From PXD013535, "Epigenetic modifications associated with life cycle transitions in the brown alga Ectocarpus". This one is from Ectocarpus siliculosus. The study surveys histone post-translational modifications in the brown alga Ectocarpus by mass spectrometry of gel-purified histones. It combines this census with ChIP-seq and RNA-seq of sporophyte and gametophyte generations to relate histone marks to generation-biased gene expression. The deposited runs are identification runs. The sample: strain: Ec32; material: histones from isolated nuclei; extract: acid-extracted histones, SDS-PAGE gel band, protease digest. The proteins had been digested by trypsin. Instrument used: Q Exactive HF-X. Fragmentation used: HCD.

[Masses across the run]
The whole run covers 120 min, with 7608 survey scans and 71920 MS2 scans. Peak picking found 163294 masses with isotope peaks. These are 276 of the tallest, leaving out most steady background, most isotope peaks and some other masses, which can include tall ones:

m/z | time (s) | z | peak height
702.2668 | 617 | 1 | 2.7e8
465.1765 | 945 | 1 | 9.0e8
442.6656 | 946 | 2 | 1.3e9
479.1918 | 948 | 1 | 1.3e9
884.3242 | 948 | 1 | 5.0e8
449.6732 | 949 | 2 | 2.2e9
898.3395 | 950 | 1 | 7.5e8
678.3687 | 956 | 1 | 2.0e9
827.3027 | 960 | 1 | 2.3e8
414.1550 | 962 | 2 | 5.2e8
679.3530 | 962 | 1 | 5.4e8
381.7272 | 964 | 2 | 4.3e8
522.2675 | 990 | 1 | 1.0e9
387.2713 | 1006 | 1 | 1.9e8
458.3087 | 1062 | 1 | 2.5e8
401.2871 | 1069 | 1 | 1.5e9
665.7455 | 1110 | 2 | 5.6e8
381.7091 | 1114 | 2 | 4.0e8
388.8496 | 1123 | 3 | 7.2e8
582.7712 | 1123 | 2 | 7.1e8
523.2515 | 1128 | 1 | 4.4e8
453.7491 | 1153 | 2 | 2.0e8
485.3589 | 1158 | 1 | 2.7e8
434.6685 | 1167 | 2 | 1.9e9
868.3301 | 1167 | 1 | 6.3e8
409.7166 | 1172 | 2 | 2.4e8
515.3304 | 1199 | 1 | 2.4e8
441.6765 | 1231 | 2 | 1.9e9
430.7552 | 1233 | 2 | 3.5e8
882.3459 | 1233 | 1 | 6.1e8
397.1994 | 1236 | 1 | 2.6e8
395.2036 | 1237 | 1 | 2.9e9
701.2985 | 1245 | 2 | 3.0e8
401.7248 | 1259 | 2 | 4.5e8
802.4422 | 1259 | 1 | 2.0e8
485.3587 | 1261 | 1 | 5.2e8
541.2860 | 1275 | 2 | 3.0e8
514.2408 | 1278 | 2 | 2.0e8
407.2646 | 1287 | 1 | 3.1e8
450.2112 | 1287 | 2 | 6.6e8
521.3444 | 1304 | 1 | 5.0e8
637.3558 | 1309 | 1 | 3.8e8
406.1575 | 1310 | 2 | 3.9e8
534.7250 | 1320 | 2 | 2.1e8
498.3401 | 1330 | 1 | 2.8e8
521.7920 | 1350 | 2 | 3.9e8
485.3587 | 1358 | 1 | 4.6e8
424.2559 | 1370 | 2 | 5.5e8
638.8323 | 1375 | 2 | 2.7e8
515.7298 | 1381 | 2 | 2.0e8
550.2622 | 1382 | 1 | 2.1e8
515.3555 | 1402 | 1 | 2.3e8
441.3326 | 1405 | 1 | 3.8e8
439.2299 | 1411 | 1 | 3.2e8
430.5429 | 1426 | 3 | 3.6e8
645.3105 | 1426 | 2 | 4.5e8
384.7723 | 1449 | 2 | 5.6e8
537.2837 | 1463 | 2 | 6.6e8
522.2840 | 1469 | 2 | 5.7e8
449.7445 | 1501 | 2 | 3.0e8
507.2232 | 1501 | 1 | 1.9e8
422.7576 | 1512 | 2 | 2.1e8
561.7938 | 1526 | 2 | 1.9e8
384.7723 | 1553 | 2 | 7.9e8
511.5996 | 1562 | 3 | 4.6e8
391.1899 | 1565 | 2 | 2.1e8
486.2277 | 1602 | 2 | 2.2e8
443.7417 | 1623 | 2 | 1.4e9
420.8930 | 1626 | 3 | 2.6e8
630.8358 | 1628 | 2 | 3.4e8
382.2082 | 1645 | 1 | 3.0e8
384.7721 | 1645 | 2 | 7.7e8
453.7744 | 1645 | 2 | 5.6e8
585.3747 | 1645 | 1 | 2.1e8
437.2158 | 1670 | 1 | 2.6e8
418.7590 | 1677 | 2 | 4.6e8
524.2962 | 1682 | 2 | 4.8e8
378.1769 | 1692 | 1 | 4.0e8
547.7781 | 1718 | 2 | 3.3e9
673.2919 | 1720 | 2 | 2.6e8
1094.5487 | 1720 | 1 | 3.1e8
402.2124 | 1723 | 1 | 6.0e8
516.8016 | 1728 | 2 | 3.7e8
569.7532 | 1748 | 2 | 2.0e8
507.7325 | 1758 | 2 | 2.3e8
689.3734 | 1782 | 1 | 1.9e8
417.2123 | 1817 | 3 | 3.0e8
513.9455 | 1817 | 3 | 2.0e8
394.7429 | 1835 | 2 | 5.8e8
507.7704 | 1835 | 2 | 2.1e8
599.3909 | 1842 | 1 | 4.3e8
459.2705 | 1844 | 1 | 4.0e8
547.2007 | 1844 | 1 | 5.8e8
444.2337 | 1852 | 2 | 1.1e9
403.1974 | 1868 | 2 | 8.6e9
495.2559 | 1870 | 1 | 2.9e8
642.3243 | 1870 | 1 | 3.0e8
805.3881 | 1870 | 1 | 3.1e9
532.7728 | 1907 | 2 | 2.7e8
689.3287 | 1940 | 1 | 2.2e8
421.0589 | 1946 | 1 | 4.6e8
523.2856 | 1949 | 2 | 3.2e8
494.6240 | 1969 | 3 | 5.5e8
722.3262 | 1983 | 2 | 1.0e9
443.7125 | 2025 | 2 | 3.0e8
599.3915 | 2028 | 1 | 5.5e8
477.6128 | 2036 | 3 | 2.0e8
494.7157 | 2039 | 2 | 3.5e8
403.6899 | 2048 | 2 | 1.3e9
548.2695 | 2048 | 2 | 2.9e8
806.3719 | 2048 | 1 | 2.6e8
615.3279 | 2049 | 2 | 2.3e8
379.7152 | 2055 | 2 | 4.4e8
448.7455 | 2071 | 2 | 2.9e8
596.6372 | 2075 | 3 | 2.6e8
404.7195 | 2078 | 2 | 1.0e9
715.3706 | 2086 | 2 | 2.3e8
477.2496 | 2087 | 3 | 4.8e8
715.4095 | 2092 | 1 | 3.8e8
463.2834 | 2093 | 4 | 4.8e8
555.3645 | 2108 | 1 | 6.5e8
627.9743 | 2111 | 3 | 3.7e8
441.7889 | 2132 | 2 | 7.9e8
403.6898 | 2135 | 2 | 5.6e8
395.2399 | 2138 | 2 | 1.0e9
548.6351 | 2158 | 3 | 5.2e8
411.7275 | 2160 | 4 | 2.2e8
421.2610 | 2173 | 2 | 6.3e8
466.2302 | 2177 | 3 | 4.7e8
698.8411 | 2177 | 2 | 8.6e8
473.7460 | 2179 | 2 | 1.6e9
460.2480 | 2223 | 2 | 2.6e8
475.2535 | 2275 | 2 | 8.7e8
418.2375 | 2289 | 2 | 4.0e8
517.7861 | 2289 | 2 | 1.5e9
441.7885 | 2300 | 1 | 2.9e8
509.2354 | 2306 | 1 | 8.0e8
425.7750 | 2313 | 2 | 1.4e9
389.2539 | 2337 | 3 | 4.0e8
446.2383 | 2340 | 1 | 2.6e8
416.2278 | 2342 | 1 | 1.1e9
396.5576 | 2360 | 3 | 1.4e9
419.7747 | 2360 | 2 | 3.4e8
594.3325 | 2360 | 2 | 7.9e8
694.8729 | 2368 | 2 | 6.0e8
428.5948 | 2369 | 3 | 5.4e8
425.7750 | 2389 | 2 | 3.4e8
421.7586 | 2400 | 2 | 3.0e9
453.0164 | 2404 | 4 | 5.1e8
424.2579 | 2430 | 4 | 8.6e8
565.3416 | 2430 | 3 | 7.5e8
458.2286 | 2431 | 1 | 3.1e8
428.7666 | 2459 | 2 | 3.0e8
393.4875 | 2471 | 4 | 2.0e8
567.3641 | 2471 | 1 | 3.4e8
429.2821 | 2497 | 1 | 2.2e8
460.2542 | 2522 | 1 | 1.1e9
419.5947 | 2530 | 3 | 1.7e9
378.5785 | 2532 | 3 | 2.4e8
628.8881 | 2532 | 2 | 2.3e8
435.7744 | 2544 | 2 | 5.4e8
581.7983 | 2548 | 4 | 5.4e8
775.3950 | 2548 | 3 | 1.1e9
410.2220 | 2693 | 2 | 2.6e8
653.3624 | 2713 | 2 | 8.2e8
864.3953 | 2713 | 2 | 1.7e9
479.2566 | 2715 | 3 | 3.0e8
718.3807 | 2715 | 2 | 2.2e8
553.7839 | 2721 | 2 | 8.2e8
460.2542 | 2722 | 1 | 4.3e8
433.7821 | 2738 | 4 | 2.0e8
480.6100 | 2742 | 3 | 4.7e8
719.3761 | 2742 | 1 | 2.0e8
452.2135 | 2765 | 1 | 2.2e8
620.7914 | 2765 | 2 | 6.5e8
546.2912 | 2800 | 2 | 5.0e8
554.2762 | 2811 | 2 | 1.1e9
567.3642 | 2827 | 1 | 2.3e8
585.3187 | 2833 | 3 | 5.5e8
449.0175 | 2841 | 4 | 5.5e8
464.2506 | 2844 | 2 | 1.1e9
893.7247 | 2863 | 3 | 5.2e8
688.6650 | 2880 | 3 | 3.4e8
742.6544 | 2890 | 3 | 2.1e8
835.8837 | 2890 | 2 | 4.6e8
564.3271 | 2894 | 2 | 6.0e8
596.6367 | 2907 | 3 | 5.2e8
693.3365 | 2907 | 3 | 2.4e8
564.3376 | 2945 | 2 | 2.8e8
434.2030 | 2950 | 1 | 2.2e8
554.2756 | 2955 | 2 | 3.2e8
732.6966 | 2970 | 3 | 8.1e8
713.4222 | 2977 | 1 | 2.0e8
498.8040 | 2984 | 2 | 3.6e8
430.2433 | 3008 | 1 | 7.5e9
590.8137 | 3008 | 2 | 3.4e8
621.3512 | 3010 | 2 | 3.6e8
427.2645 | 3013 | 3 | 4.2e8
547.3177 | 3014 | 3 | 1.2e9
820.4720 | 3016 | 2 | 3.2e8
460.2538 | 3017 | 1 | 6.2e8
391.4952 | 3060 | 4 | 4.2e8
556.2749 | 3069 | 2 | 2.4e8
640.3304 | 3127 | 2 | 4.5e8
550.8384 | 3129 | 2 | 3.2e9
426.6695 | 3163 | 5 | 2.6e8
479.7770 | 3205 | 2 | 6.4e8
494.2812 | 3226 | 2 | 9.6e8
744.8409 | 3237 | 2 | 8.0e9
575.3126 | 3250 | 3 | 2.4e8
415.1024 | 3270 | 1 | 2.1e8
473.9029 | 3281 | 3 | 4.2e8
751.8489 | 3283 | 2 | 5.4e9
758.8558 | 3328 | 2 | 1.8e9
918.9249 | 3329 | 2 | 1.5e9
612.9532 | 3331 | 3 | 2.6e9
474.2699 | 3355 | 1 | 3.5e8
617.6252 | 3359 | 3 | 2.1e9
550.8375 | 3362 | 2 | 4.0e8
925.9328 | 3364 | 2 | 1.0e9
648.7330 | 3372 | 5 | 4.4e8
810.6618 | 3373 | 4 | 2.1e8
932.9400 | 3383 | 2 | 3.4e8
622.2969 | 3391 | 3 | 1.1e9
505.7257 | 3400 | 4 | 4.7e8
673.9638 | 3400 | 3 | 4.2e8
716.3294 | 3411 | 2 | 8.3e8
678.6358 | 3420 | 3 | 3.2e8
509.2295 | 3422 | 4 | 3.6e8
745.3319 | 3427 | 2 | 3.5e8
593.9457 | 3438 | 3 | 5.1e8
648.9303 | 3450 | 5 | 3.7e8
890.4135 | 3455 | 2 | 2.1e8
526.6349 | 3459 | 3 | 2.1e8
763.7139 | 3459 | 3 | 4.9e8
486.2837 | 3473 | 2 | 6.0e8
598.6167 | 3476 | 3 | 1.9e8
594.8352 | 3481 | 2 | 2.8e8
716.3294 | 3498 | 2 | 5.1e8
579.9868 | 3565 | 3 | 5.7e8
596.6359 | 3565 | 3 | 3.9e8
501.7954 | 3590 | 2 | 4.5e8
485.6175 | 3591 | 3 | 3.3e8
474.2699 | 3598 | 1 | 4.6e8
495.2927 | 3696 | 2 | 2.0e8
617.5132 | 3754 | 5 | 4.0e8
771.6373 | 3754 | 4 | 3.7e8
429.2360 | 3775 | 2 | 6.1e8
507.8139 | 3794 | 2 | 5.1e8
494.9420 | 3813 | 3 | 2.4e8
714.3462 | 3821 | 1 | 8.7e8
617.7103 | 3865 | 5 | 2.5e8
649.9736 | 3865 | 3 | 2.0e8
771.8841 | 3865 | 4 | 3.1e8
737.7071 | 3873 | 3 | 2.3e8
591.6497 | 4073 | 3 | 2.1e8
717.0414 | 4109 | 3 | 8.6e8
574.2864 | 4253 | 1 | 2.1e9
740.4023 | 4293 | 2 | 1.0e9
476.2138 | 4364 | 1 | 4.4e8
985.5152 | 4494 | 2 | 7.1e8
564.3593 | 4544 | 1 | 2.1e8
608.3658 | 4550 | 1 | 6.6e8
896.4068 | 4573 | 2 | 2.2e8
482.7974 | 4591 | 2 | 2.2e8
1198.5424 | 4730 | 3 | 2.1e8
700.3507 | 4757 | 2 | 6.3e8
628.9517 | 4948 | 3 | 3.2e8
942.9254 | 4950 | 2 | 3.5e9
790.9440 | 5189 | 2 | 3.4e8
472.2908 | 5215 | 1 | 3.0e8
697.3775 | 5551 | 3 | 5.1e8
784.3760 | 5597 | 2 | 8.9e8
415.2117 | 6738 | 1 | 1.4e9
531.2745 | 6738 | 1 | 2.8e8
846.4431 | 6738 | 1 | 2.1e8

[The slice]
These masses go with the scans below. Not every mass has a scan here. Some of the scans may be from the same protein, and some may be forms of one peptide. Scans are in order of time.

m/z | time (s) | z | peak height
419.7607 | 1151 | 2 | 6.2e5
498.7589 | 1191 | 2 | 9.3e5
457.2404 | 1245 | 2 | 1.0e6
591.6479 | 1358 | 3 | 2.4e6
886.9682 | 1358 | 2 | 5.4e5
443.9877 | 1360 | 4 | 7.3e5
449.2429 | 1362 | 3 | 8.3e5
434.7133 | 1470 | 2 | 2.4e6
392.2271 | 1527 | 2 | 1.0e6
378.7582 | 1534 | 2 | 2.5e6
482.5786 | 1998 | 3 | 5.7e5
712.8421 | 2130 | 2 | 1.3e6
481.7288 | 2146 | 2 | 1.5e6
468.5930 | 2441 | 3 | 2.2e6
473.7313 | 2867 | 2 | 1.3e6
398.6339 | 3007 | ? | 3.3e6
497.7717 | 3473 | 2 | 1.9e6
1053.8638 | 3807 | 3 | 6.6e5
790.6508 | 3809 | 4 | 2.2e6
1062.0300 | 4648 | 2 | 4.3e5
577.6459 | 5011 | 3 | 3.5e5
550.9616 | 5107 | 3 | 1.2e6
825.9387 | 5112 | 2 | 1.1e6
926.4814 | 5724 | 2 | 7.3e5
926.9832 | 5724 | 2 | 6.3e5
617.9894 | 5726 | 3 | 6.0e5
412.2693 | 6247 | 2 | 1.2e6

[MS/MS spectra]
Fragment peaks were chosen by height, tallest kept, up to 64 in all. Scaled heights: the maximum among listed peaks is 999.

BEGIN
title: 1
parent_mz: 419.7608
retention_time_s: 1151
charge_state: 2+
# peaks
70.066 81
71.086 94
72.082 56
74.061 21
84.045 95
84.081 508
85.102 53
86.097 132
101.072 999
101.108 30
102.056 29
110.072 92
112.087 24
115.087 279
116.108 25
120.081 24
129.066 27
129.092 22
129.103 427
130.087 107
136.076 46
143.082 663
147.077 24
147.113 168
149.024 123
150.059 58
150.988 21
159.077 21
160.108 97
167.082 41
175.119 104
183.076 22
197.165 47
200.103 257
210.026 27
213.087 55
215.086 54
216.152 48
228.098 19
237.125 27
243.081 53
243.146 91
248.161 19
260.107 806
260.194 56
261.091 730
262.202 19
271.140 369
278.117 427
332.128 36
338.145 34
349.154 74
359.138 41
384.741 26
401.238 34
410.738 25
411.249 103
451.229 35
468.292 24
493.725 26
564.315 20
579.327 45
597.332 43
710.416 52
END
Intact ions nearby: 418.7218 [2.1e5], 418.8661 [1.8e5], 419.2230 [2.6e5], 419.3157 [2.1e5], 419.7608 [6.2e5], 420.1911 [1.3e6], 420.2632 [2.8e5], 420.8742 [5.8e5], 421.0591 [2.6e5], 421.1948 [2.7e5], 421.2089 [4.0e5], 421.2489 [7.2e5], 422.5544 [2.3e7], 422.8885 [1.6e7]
Candidate: KLEAHLK, 0.90
Ions assigned:
147.113  y1
260.194  y2
468.292  y4
597.332  y5
710.416  y6
579.327  b5
129.103  y1-H2O
130.087  y1-NH3
101.108  a1
411.249  precursor-NH3++
84.045  Imm-E-H2O
84.081  Imm-K-NH3
86.097  Imm-L/I
102.056  Imm-E
110.072  Imm-H

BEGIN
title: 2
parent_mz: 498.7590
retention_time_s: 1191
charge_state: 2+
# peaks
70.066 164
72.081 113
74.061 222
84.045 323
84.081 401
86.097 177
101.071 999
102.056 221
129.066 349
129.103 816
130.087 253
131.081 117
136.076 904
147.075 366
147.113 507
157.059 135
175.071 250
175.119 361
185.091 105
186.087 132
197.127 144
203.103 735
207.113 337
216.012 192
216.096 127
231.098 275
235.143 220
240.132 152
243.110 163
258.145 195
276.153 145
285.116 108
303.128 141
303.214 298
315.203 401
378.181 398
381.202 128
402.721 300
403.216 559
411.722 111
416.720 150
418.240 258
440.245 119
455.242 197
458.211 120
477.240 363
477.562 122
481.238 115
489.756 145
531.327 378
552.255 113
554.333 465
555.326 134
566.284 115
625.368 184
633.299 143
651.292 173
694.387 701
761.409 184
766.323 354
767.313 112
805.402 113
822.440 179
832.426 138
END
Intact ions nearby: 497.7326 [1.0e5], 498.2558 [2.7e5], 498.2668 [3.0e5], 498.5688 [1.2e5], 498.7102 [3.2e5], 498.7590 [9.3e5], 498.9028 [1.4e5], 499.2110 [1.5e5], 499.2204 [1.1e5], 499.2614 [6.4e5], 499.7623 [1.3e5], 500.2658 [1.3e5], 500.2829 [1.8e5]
Candidate: SSQYLDRK, 0.99
Ions assigned:
147.113  y1
303.214  y2
418.240  y3
531.327  y4
694.387  y5
822.440  y6
411.722  y6++
455.242  y7++
175.071  b2
303.128  b3
129.103  y1-H2O
130.087  y1-NH3
402.721  y6-H2O++
403.216  y6-NH3++
157.059  b2-H2O
285.116  b3-H2O
147.075  a2
489.756  precursor-H2O++
84.045  Imm-Q-NH3
84.081  Imm-K-NH3
86.097  Imm-L/I
101.071  Imm-Q
136.076  Imm-Y

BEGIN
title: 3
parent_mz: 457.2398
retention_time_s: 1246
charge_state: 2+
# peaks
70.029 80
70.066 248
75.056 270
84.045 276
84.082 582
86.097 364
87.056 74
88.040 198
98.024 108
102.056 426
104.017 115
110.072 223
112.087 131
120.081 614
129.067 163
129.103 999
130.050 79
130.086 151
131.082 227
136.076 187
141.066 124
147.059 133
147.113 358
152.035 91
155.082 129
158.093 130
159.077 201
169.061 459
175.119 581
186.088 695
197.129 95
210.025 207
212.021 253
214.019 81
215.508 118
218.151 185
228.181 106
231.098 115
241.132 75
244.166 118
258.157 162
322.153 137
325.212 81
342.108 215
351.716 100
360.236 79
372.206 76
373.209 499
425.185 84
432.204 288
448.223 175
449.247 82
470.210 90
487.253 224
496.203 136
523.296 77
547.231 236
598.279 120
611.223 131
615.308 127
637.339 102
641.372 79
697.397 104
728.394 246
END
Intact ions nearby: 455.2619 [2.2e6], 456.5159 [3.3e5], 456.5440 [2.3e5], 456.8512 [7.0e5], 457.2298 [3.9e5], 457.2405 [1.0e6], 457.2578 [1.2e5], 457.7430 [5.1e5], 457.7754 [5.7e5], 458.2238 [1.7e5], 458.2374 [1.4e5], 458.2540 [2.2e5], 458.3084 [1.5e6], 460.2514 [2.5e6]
Candidate: GQLQNPEK, 0.99
Ions assigned:
147.113  y1
373.209  y3
487.253  y4
615.308  y5
728.394  y6
186.088  b2
129.103  y1-H2O
130.086  y1-NH3
598.279  y5-NH3
169.061  b2-NH3
158.093  a2
70.066  Imm-P
84.045  Imm-E-H2O
84.082  Imm-K-NH3
86.097  Imm-L/I
87.056  Imm-N
102.056  Imm-E

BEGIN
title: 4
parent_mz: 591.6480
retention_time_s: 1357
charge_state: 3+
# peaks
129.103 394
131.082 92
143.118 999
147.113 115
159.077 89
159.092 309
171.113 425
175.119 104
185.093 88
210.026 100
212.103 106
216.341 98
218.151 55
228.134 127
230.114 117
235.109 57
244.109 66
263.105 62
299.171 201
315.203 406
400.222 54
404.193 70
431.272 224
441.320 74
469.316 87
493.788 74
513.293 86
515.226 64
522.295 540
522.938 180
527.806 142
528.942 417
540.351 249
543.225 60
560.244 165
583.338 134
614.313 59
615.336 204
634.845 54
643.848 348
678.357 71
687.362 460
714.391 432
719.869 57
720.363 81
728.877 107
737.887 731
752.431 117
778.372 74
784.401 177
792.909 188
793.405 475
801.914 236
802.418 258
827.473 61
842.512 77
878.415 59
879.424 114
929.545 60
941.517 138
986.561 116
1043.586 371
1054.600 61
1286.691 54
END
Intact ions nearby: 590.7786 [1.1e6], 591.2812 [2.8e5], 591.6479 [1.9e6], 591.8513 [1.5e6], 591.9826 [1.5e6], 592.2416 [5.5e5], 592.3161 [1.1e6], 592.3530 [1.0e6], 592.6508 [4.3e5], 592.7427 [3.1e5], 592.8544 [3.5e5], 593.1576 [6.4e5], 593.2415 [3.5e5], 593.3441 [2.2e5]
Candidate: AVQTSGWGGSSSKPKPAK, 0.99
Ions assigned:
147.113  y1
218.151  y2
315.203  y3
540.351  y5
842.512  y8
929.545  y9
986.561  y10
493.788  y10++
1043.586  y11
522.295  y11++
615.336  y12++
1286.691  y13
643.848  y13++
687.362  y14++
737.887  y15++
801.914  y16++
171.113  b2
299.171  b3
400.222  b4
129.103  y1-H2O
513.293  y11-H2O++
634.845  y13-H2O++
678.357  y14-H2O++
728.877  y15-H2O++
792.909  y16-H2O++
793.405  y16-NH3++
143.118  a2
212.103  int. QT-H2O
228.134  int. VQ
230.114  int. QT
244.109  int. GW
159.092  Imm-W
802.418  y16++ isotope

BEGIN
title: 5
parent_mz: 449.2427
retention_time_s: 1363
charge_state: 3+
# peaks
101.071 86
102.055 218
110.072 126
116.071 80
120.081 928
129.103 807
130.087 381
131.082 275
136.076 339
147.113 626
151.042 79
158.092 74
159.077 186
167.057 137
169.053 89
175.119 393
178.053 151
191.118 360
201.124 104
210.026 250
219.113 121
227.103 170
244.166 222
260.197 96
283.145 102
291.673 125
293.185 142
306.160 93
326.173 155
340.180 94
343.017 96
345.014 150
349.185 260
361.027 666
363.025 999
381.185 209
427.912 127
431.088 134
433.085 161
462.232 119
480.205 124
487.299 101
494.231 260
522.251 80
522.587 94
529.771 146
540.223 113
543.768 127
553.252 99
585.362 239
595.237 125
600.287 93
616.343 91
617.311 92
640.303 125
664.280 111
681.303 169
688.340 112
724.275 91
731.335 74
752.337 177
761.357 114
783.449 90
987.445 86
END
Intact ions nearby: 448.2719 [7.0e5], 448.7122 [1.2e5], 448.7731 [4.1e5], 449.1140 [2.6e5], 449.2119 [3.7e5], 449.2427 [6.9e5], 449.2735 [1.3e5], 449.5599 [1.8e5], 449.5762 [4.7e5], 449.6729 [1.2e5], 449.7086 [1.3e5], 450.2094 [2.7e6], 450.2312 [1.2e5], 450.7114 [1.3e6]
Candidate: VRKDM[+15.9949]DPEVLK, 0.90
Ions assigned:
147.113  y1
260.197  y2
585.362  y5
293.185  y5++
761.357  b6
381.185  b6++
494.231  b8++
543.768  b9++
129.103  y1-H2O
130.087  y1-NH3
120.081  b2-NH3++
427.912  precursor-CH4SO+++
326.173  int. PEV
102.055  Imm-E

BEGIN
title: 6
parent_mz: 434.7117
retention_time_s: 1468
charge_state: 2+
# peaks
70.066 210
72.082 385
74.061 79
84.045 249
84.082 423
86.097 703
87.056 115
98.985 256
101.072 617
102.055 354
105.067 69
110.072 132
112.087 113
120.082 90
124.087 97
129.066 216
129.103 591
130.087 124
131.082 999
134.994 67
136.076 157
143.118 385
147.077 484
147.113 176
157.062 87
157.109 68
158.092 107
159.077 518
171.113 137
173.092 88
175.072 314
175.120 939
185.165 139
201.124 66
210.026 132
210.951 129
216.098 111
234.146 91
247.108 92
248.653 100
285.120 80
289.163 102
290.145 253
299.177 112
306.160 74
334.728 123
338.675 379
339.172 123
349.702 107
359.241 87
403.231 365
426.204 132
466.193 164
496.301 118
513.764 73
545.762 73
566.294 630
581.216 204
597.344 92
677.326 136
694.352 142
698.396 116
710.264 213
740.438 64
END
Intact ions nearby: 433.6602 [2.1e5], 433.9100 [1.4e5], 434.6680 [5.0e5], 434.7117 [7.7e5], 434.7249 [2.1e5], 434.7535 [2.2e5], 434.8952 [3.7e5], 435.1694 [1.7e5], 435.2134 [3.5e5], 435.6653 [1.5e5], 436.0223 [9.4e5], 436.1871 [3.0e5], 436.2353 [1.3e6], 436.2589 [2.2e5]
Against scan 2, this peptide measures about 128.09 Da lighter. Recurring here: scan 2's b2. Moved by the same mass: scan 2's y2 to 175.120 (y1 here), y3 to 290.145 (y2 here), y4 to 403.231 (y3 here), y5 to 566.294 (y4 here), y6 to 694.352 (y5 here).
Candidate: SSQYLDR, 0.99
Ions assigned:
175.120  y1
290.145  y2
403.231  y3
566.294  y4
694.352  y5
175.072  b2
466.193  b4
157.109  y1-H2O
158.092  y1-NH3
677.326  y5-NH3
338.675  y5-H2O++
339.172  y5-NH3++
157.062  b2-H2O
285.120  b3-H2O
147.077  a2
426.204  precursor-NH3++
84.045  Imm-Q-NH3
86.097  Imm-L/I
101.072  Imm-Q
112.087  Imm-R-NH3
136.076  Imm-Y

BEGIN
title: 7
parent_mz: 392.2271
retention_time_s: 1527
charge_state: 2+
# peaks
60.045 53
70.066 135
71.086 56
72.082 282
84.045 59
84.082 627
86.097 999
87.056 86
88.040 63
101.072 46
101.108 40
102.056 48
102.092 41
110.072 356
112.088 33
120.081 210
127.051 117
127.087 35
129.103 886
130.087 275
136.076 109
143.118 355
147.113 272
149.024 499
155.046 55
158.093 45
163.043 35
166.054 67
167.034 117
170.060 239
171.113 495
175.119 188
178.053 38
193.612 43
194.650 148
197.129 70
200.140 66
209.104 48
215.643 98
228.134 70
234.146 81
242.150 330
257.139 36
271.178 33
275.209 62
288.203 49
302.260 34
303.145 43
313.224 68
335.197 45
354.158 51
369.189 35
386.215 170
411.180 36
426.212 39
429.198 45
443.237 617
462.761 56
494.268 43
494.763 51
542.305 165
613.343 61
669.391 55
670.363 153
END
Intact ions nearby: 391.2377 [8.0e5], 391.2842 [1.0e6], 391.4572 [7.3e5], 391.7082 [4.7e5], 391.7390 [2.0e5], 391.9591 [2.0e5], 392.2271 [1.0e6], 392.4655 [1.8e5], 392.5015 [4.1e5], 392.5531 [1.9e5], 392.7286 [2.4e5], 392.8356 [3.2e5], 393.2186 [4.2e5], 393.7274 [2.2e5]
Candidate: LGAVGPGGR, 0.99
Ions assigned:
175.119  y1
386.215  y4
193.612  y4++
443.237  y5
542.305  y6
613.343  y7
670.363  y8
171.113  b2
242.150  b3
158.093  y1-NH3
369.189  y4-NH3
426.212  y5-NH3
143.118  a2
228.134  int. GAV
70.066  Imm-P
72.082  Imm-V
86.097  Imm-L/I
112.088  Imm-R-NH3

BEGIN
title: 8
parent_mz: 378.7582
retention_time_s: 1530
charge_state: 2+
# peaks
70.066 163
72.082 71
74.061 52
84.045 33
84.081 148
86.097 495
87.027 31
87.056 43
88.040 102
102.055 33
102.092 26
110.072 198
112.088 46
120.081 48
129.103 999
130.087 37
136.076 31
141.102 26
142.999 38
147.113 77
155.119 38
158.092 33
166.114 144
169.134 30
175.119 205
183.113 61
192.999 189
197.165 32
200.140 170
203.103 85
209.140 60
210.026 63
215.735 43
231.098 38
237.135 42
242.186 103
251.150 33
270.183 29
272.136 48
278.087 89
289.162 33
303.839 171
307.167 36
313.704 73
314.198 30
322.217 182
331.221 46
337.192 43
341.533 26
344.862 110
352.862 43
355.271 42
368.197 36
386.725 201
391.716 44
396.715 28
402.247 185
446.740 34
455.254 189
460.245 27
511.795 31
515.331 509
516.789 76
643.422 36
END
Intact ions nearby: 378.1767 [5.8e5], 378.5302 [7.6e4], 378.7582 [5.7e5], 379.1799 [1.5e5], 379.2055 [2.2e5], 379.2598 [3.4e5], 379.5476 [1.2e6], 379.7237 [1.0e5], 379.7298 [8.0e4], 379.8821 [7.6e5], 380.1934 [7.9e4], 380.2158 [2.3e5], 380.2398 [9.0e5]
Candidate: unassigned

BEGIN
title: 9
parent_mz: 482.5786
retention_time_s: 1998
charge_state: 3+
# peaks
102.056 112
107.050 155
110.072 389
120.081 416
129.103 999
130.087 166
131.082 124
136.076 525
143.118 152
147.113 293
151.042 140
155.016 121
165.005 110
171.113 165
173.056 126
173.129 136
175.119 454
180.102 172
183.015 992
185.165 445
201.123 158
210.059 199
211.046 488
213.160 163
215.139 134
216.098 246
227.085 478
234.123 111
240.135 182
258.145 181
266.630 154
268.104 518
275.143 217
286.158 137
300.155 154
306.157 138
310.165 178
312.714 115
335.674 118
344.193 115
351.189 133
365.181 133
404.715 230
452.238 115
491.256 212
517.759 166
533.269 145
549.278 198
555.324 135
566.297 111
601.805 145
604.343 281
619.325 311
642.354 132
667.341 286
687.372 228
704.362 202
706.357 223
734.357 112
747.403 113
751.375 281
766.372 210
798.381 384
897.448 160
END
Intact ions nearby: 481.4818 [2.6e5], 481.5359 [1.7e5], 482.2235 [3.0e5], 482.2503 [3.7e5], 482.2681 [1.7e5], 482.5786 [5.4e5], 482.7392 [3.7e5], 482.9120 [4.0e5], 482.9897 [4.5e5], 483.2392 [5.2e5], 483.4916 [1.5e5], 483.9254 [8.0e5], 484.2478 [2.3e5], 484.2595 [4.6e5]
Candidate: KDPAHVMTEVYR, 0.99
Ions assigned:
175.119  y1
566.297  y4
667.341  y5
798.381  y6
897.448  y7
517.759  y8++
601.805  y10++
549.278  b5
275.143  b5++
266.630  b5-NH3++
306.157  int. PAH
102.056  Imm-E
110.072  Imm-H
136.076  Imm-Y

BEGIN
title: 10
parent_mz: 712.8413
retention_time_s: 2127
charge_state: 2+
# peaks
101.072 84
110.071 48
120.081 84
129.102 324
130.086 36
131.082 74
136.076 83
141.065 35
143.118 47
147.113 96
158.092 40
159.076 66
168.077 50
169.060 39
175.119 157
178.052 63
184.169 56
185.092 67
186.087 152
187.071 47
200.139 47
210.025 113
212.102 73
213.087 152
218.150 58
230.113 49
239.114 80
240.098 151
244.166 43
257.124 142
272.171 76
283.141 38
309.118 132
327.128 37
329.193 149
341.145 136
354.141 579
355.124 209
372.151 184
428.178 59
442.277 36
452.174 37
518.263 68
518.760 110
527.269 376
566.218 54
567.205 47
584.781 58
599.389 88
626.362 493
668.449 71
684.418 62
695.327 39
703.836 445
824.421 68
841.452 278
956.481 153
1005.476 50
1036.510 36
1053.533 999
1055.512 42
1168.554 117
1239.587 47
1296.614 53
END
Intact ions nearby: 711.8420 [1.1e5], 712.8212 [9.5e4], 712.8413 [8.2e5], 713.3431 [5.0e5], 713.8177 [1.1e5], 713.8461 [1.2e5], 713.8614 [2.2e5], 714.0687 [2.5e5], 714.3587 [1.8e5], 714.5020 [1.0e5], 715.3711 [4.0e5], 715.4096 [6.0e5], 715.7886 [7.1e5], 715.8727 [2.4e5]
Candidate: QGADPDQSPSLGPR, 0.99
Ions assigned:
175.119  y1
272.171  y2
329.193  y3
442.277  y4
626.362  y6
841.452  y8
956.481  y9
1053.533  y10
527.269  y10++
1168.554  y11
584.781  y11++
1239.587  y12
1296.614  y13
186.087  b2
257.124  b3
372.151  b4
824.421  y8-NH3
1036.510  y10-NH3
518.263  y10-H2O++
518.760  y10-NH3++
168.077  b2-H2O
169.060  b2-NH3
239.114  b3-H2O
240.098  b3-NH3
354.141  b4-H2O
355.124  b4-NH3
452.174  b5-NH3
566.218  b6-H2O
567.205  b6-NH3
101.072  a1
158.092  a2
703.836  precursor-H2O++
159.076  int. AD-CO
185.092  int. SP
187.071  int. AD
213.087  int. DP
341.145  int. PDQ
428.178  int. PDQS

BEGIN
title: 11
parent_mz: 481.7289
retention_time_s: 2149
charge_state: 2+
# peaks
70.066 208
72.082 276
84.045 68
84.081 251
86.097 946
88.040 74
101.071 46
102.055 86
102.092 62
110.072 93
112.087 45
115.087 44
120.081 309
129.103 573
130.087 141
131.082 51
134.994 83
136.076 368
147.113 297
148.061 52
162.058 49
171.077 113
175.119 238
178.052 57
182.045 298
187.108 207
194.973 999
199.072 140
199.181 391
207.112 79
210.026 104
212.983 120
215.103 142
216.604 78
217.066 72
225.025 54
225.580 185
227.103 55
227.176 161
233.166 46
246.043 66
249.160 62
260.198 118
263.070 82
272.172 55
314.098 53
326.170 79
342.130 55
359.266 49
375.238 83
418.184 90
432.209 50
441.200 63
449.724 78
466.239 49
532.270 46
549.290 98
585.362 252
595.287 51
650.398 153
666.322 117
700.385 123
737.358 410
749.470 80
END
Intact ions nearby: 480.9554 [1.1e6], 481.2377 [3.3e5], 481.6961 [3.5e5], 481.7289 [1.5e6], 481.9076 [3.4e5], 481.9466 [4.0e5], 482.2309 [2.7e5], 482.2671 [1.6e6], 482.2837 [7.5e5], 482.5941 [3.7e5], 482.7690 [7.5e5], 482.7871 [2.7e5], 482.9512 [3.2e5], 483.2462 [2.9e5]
Compared with scan 5, this peptide measures about 383.26 Da lighter. Shared peaks include scan 5's y1, y2 and y5.
Candidate: DM[+15.9949]DPEVLK, 0.99
Ions assigned:
147.113  y1
260.198  y2
359.266  y3
585.362  y5
700.385  y6
263.070  b2
129.103  y1-H2O
130.087  y1-NH3
199.072  b2-CH4SO
314.098  b3-CH4SO
88.040  a1
326.170  int. PEV
342.130  int. DPE
441.200  int. DPEV
70.066  Imm-P
72.082  Imm-V
84.045  Imm-E-H2O
84.081  Imm-K-NH3
86.097  Imm-L/I
102.055  Imm-E
Apparently also in the isolation window: LLAAEQYR, charge 2, m/z 482.27; its peaks: y1 175.119, b2 227.176, y3 466.239, y4 595.287, y5 666.322, y6 737.358

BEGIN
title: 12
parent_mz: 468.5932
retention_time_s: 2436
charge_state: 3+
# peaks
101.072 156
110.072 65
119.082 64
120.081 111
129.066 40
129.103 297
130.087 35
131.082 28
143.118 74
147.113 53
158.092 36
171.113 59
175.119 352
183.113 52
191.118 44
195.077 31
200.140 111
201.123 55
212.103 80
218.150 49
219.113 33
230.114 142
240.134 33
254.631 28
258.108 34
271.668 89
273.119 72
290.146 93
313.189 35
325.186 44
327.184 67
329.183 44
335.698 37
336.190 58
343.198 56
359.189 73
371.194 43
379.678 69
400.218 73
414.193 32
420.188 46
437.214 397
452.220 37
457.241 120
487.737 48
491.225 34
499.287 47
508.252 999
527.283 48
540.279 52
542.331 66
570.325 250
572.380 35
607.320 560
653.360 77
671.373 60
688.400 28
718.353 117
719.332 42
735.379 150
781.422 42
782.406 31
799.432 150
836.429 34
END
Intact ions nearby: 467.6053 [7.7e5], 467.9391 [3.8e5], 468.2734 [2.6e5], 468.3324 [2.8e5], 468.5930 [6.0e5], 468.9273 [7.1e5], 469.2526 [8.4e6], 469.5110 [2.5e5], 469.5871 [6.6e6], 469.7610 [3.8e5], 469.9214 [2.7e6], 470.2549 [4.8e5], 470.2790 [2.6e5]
Candidate: DLHSEHIAALVAK, 0.90
Ions assigned:
147.113  y1
218.150  y2
572.380  y6
452.220  b8++
487.737  b9++
129.103  y1-H2O
130.087  y1-NH3
201.123  a2
110.072  Imm-H
Apparently also in the isolation window: AKEAGITQVAFDR, charge 3, m/z 469.25; its peaks: y1 175.119, b2 200.140, y2 290.146, b3 329.183, b4 400.218, y3 437.214, b5 457.241, y4 508.252, b6 570.325, y5 607.320, b7 671.373, y6 735.379, b8 799.432, y7 836.429

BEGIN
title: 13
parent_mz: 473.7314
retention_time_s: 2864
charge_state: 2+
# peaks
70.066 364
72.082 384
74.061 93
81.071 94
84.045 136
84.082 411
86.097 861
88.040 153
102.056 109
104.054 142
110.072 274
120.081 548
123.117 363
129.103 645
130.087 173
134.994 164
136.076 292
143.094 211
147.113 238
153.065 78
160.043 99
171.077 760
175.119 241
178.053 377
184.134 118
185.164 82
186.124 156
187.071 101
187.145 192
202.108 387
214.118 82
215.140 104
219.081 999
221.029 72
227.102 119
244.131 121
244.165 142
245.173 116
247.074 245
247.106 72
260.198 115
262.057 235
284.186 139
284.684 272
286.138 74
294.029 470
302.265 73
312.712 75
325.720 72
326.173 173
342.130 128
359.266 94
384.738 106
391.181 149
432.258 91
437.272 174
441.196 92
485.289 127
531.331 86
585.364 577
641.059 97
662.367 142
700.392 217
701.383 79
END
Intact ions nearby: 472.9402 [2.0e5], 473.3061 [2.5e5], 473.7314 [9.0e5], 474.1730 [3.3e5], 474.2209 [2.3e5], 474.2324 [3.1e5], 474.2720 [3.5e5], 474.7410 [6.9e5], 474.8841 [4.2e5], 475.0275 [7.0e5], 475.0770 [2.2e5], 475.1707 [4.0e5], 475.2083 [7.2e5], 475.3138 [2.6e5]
Relative to scan 11, this peptide measures about 16.00 Da lighter. Recurring here: scan 11's y1, y2, y3, y5 and y6. Moved by the same mass: that scan's b2 to 247.074.
Candidate: DMDPEVLK, 0.99
Ions assigned:
147.113  y1
260.198  y2
359.266  y3
585.364  y5
700.392  y6
247.074  b2
129.103  y1-H2O
130.087  y1-NH3
88.040  a1
219.081  a2
326.173  int. PEV
342.130  int. DPE
441.196  int. DPEV
70.066  Imm-P
72.082  Imm-V
84.045  Imm-E-H2O
84.082  Imm-K-NH3
86.097  Imm-L/I
102.056  Imm-E
104.054  Imm-M

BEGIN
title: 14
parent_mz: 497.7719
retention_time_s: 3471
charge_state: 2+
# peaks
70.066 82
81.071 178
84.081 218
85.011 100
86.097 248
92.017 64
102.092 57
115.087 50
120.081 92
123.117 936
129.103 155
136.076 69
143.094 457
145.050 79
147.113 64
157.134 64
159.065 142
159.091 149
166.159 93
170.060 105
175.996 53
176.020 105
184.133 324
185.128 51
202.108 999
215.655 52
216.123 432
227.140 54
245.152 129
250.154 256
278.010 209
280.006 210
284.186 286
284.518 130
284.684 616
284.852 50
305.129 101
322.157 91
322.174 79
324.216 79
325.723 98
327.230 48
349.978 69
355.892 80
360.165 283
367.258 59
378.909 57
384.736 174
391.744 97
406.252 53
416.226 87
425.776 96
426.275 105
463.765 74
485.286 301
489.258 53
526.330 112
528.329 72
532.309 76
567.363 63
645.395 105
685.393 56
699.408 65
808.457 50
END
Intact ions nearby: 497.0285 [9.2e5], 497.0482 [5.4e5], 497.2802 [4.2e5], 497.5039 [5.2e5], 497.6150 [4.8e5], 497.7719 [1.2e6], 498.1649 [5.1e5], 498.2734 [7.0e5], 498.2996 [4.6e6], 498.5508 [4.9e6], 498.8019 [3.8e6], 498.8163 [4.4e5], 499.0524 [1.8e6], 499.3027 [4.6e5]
Candidate: WYLGIQSK, 0.90
Ions assigned:
147.113  y1
532.309  y5
645.395  y6
808.457  y7
129.103  y1-H2O
322.157  a2
489.258  precursor-NH3++
84.081  Imm-K-NH3
86.097  Imm-L/I
136.076  Imm-Y
159.091  Imm-W

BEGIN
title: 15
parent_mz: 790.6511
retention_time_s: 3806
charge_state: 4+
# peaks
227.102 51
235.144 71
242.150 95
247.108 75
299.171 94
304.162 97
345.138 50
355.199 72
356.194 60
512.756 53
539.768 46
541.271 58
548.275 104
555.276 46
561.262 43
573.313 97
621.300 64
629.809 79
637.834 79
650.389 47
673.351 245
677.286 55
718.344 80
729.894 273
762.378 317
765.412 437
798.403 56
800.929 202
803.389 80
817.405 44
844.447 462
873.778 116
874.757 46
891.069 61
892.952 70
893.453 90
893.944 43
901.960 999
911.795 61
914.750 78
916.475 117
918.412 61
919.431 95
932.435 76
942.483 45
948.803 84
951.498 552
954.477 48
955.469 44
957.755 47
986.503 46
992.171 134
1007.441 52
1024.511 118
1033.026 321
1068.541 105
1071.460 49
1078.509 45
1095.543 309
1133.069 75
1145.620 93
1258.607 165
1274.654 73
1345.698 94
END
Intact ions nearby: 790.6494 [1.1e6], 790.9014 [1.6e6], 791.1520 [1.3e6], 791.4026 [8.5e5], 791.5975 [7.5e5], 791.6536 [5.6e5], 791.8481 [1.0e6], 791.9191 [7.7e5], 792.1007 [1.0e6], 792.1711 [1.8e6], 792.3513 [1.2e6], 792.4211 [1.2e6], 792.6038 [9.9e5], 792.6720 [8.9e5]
Candidate: GQLQNPEKEAYVDSAALAESK[+14.0157]LELQEER, 0.99
Ions assigned:
304.162  y2
561.262  y4
803.389  y6
916.475  y7
1145.620  y9
573.313  y9++
1274.654  y10
637.834  y10++
1345.698  y11
673.351  y11++
729.894  y12++
765.412  y13++
800.929  y14++
844.447  y15++
901.960  y16++
951.498  y17++
1033.026  y18++
1068.541  y19++
1133.069  y20++
798.403  y21+++
873.778  y23+++
911.795  y24+++
954.477  y25+++
992.171  y26+++
299.171  b3
541.271  b5
1024.511  b9
512.756  b9++
1095.543  b10
548.275  b10++
1258.607  b11
629.809  b11++
892.952  y16-H2O++
893.453  y16-NH3++
942.483  y17-H2O++
621.300  b6-NH3
1078.509  b10-NH3
539.768  b10-NH3++
227.102  int. PE
242.150  int. QL
345.138  int. DSAA
355.199  int. PEK
356.194  int. LQN
555.276  int. PEKEA
718.344  int. PEKEAY

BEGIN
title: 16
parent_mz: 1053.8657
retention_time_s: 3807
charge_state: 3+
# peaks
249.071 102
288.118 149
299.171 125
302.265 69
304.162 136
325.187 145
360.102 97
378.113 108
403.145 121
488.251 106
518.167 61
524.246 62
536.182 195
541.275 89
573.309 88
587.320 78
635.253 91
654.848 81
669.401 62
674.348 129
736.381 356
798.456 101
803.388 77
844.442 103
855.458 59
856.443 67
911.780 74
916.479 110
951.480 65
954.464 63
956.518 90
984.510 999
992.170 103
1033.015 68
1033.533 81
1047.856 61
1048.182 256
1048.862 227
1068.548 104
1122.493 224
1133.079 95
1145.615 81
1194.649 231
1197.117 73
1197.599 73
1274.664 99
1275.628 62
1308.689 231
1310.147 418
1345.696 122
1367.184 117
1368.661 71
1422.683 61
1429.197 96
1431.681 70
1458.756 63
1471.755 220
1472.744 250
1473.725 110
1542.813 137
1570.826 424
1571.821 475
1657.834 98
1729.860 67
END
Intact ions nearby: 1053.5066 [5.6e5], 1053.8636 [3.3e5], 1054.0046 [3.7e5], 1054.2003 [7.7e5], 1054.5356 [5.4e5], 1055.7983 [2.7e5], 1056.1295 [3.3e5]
The same neutral mass as scan 15, in a different charge state and at about the same time. Recurring here: scan 15's y10, y11, y15++, y17++, y18++, y19++, y20++ and y26+++.
Candidate: GQLQNPEKEAYVDSAALAESK[+14.0157]LELQEER, 0.99
Ions assigned:
304.162  y2
674.348  y5
803.388  y6
916.479  y7
1145.615  y9
573.309  y9++
1274.664  y10
1345.696  y11
1458.756  y12
844.442  y15++
951.480  y17++
1033.015  y18++
1068.548  y19++
1133.079  y20++
1197.117  y21++
1310.147  y23++
1367.184  y24++
992.170  y26+++
299.171  b3
541.275  b5
1422.683  y25-NH3++
524.246  b5-NH3
1047.856  precursor-H2O+++
1048.182  precursor-NH3+++
288.118  int. AES

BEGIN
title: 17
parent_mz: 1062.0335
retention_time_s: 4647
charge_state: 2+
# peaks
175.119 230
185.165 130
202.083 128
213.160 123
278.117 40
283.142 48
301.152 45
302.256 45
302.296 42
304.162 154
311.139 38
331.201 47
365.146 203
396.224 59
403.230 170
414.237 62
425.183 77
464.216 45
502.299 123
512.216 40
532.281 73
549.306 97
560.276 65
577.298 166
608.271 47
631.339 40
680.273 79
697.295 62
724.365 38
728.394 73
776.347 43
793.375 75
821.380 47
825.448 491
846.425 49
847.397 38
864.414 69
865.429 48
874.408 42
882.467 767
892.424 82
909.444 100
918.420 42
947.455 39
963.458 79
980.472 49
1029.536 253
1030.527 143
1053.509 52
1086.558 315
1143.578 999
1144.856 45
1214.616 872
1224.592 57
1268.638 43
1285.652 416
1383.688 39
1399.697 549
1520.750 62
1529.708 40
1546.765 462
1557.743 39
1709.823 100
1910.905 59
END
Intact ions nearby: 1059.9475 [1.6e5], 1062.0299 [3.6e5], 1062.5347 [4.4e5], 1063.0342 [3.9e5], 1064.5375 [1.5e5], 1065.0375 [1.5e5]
Candidate: LVSNYFNAAGGFGPPEVVER, 0.99
Ions assigned:
175.119  y1
304.162  y2
403.230  y3
502.299  y4
631.339  y5
728.394  y6
825.448  y7
882.467  y8
1029.536  y9
1086.558  y10
1143.578  y11
1214.616  y12
1285.652  y13
1399.697  y14
1546.765  y15
1709.823  y16
1910.905  y18
213.160  b2
414.237  b4
577.298  b5
724.365  b6
909.444  b8
1268.638  y13-NH3
396.224  b4-H2O
560.276  b5-NH3
821.380  b7-NH3
892.424  b8-NH3
963.458  b9-NH3
185.165  a2
549.306  a5
1053.509  precursor-NH3++
202.083  int. SN
283.142  int. YF-CO
301.152  int. VSN
311.139  int. YF
365.146  int. SNY
425.183  int. NYF
464.216  int. VSNY
512.216  int. SNYF

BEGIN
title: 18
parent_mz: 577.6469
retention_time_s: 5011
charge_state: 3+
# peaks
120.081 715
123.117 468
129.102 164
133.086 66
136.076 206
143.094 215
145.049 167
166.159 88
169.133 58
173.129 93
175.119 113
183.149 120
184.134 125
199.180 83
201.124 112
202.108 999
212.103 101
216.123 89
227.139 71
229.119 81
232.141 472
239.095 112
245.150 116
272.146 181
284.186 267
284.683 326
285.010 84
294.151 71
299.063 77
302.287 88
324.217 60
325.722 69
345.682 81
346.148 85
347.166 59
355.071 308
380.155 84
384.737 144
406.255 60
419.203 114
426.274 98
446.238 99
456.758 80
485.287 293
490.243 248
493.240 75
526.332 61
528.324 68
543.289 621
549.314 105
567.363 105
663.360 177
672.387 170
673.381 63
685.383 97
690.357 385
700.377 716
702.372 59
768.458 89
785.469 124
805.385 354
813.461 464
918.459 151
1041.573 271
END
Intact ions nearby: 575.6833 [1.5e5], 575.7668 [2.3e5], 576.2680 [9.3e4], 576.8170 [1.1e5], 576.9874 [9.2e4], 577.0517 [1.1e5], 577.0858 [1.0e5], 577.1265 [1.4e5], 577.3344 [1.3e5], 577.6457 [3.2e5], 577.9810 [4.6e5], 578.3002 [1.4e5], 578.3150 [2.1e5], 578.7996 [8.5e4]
Candidate: RFDAPLLLDFPVDGR, 0.99
Ions assigned:
175.119  y1
232.141  y2
347.166  y3
446.238  y4
543.289  y5
272.146  y5++
690.357  y6
345.682  y6++
805.385  y7
918.459  y8
419.203  b3
490.243  b4
294.151  b5++
700.377  b6
813.461  b7
1041.573  b9
785.469  a7
201.124  int. LD-CO
229.119  int. LD
120.081  Imm-F

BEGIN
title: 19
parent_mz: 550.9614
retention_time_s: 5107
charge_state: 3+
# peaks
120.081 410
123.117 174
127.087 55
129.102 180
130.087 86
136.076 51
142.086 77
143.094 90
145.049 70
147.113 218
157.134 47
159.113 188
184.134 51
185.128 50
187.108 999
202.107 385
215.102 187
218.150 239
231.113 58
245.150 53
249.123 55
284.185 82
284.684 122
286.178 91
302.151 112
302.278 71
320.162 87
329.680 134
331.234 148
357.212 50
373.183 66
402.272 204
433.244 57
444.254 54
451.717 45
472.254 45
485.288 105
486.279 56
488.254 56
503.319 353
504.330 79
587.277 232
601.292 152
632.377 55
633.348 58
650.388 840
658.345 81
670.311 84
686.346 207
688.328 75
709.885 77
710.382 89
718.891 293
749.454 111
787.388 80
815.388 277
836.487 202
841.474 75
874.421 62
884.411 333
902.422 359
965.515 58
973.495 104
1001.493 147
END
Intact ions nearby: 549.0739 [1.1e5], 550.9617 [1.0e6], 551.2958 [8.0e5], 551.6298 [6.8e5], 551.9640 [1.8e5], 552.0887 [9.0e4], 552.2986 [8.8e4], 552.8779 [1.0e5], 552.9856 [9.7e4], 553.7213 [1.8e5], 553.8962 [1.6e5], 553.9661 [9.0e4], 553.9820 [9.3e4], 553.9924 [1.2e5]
Candidate: DVSREVESVFTALAK, 0.99
Ions assigned:
147.113  y1
218.150  y2
331.234  y3
402.272  y4
503.319  y5
650.388  y6
749.454  y7
836.487  y8
718.891  y13++
215.102  b2
587.277  b5
686.346  b6
815.388  b7
902.422  b8
451.717  b8++
1001.493  b9
129.102  y1-H2O
130.087  y1-NH3
632.377  y6-H2O
709.885  y13-H2O++
710.382  y13-NH3++
884.411  b8-H2O
187.108  a2
874.421  a8
973.495  a9
157.134  int. AL-CO
185.128  int. AL
231.113  int. FT-H2O
249.123  int. FT
286.178  int. TAL
302.151  int. FTA-H2O
320.162  int. FTA
357.212  int. TALA
373.183  int. SRE
433.244  int. FTAL
472.254  int. VSRE
120.081  Imm-F

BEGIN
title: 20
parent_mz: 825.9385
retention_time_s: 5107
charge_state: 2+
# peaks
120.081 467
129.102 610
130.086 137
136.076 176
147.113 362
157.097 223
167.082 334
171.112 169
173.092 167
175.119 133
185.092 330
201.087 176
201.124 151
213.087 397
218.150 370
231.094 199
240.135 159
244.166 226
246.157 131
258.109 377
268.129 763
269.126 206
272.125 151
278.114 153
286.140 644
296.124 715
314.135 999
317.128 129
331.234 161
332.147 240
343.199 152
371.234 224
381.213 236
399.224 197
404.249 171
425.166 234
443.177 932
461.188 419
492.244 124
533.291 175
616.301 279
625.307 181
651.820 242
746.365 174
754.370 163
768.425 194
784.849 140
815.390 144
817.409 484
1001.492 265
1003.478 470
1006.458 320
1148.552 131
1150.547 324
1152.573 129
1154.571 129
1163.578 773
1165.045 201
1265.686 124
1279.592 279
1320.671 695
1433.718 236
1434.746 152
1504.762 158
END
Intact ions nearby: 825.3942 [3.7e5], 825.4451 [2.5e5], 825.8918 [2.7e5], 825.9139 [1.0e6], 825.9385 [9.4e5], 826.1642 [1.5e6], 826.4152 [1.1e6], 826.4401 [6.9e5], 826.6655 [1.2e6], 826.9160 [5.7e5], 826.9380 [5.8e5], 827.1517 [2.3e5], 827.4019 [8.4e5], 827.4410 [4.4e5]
Same neutral mass as scan 19, at another charge and at about the same time. Shared peaks include that scan's b7, b9, y1, y2 and y3.
Candidate: DVSREVESVFTALAK, 0.99
Ions assigned:
147.113  y1
218.150  y2
331.234  y3
768.425  y14++
815.390  b7
1001.492  b9
1148.552  b10
625.307  b11++
1433.718  b13
1504.762  b14
129.102  y1-H2O
130.086  y1-NH3
201.124  y2-NH3
492.244  b9-H2O++
616.301  b11-H2O++
651.820  b12-H2O++
120.081  Imm-F

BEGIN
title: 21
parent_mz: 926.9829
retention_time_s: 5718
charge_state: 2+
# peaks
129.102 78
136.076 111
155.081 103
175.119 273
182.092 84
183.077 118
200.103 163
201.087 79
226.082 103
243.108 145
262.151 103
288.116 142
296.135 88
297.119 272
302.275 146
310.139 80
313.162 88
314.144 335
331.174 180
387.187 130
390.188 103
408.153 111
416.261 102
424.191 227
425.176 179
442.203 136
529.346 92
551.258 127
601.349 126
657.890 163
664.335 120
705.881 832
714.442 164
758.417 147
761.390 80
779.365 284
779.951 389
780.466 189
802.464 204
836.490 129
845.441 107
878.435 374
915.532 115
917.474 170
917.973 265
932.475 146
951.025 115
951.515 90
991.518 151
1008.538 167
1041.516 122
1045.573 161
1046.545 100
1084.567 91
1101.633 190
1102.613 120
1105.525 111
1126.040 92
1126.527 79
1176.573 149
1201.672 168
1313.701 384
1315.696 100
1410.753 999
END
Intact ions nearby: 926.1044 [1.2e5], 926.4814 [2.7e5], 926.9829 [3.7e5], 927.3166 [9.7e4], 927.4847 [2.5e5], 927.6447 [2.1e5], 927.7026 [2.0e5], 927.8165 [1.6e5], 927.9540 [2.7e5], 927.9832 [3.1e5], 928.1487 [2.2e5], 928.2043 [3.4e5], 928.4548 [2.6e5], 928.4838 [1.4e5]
Candidate: QANQPPDWIC[+57.0215]LLLQR as its M+1 isotope, 0.99
Ions assigned:
175.119  y1
416.261  y3
529.346  y4
802.464  y6
1313.701  y10
1410.753  y11
705.881  y11++
200.103  b2
314.144  b3
442.203  b4
761.390  y12-NH3++
182.092  b2-H2O
183.077  b2-NH3
296.135  b3-H2O
297.119  b3-NH3
424.191  b4-H2O
425.176  b4-NH3
917.474  precursor-H2O++
917.973  precursor-NH3++
243.108  int. NQ
310.139  int. PPD

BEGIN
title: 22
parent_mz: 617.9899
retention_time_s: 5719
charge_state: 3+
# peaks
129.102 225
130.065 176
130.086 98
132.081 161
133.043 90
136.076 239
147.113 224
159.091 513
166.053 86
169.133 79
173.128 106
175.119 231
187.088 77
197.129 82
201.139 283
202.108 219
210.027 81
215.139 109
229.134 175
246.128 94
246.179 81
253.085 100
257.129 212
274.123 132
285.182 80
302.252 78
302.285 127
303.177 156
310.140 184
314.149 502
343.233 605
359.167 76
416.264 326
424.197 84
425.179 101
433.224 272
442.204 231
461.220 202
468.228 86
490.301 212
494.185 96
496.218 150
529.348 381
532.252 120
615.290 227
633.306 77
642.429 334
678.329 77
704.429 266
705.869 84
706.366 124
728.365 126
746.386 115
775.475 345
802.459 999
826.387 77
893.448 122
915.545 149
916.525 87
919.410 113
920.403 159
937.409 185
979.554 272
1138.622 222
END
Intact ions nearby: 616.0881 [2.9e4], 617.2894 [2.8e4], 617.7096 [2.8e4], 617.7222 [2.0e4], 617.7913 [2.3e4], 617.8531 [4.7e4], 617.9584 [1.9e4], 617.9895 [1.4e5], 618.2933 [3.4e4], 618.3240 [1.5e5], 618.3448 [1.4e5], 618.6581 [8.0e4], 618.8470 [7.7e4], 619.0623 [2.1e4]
Candidate: QANQPPDWIC[+57.0215]LLLQR, 0.99
Ions assigned:
175.119  y1
303.177  y2
416.264  y3
529.348  y4
642.429  y5
802.459  y6
915.545  y7
314.149  b3
442.204  b4
937.409  b8
424.197  b4-H2O
425.179  b4-NH3
919.410  b8-H2O
920.403  b8-NH3
310.140  int. PPD
496.218  int. PPDW
133.043  Imm-C(cam)
159.091  Imm-W

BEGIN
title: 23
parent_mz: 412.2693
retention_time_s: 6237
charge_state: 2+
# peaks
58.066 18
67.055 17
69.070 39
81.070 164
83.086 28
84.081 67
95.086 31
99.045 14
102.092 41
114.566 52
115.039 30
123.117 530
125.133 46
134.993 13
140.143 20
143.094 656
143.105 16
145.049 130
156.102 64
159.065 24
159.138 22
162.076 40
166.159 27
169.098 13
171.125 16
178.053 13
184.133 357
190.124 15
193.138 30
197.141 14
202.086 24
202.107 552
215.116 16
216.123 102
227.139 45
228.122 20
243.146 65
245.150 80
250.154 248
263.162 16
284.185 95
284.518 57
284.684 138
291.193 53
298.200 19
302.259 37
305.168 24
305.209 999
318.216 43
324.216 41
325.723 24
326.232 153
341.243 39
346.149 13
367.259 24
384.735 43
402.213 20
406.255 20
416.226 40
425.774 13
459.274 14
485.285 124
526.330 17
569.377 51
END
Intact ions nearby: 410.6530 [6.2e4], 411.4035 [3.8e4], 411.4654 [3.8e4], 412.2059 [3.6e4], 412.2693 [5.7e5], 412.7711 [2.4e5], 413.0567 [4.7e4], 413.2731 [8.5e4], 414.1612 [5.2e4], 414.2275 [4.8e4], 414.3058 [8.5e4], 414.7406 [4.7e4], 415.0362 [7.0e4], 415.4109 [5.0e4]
Candidate: no confident match

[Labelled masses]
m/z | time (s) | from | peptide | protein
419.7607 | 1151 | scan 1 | KLEAHLK | Uncharacterized protein (D7FLT4)
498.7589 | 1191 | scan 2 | SSQYLDRK | Uncharacterized protein (D7FLT4)
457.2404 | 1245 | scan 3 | GQLQNPEK | Uncharacterized protein (D7FLT4)
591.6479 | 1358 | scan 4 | AVQTSGWGGSSSKPKPAK | Uncharacterized protein (D7FLT4)
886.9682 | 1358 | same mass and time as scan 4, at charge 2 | AVQTSGWGGSSSKPKPAK | Uncharacterized protein (D7FLT4)
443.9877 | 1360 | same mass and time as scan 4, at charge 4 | AVQTSGWGGSSSKPKPAK | Uncharacterized protein (D7FLT4)
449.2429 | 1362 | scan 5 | VRKDM[+15.9949]DPEVLK | Uncharacterized protein (D7FLT4)
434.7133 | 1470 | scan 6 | SSQYLDR | Uncharacterized protein (D7FLT4)
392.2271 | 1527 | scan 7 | LGAVGPGGR | SNF1
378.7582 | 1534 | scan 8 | unknown | -
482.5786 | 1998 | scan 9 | KDPAHVMTEVYR | SNF1
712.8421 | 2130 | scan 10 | QGADPDQSPSLGPR | Uncharacterized protein (D7G8Y0)
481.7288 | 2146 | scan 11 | DM[+15.9949]DPEVLK | Uncharacterized protein (D7FLT4)
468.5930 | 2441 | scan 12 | DLHSEHIAALVAK | Uncharacterized protein (D7G8Y0)
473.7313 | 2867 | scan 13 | DMDPEVLK | Uncharacterized protein (D7FLT4)
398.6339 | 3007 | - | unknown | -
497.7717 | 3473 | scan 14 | WYLGIQSK | SNF1
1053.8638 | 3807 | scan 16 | GQLQNPEKEAYVDSAALAESK[+14.0157]LELQEER | Uncharacterized protein (D7FLT4)
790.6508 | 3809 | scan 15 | GQLQNPEKEAYVDSAALAESK[+14.0157]LELQEER | Uncharacterized protein (D7FLT4)
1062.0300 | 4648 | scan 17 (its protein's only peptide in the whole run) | LVSNYFNAAGGFGPPEVVER | SAM-dependent methyltransferases (D8LJL7) (rests on one peptide)
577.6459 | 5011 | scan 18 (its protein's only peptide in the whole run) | RFDAPLLLDFPVDGR | Uncharacterized protein (D7G8C2) (rests on one peptide)
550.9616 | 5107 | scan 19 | DVSREVESVFTALAK | Uncharacterized protein (D7FLT4)
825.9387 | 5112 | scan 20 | DVSREVESVFTALAK | Uncharacterized protein (D7FLT4)
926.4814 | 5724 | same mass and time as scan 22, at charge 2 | QANQPPDWIC[+57.0215]LLLQR | Uncharacterized protein (D7FLT4)
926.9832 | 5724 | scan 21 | QANQPPDWIC[+57.0215]LLLQR as its M+1 isotope | Uncharacterized protein (D7FLT4)
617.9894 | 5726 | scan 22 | QANQPPDWIC[+57.0215]LLLQR | Uncharacterized protein (D7FLT4)
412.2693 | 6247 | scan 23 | unknown | -

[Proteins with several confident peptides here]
- Scans 1, 2, 3, 4, 5, 6, 11, 13, 15, 16, 19, 20, 21 and 22: 10 peptides of Uncharacterized protein (Esi_0161_0022, D7FLT4). These scans cover residues 7-21, 24-48, 64-78 and 91-136 of its 172 residues.
- Scans 7, 9 and 14: 3 peptides of non-specific serine/threonine protein kinase (SNF1, D7G746). These scans cover residues 437-456 and 530-538 of its 616 residues.
- Scans 10 and 12: 2 peptides of Uncharacterized protein (Esi_0092_0095, D7G8Y0). These scans cover residues 87-113 of its 630 residues.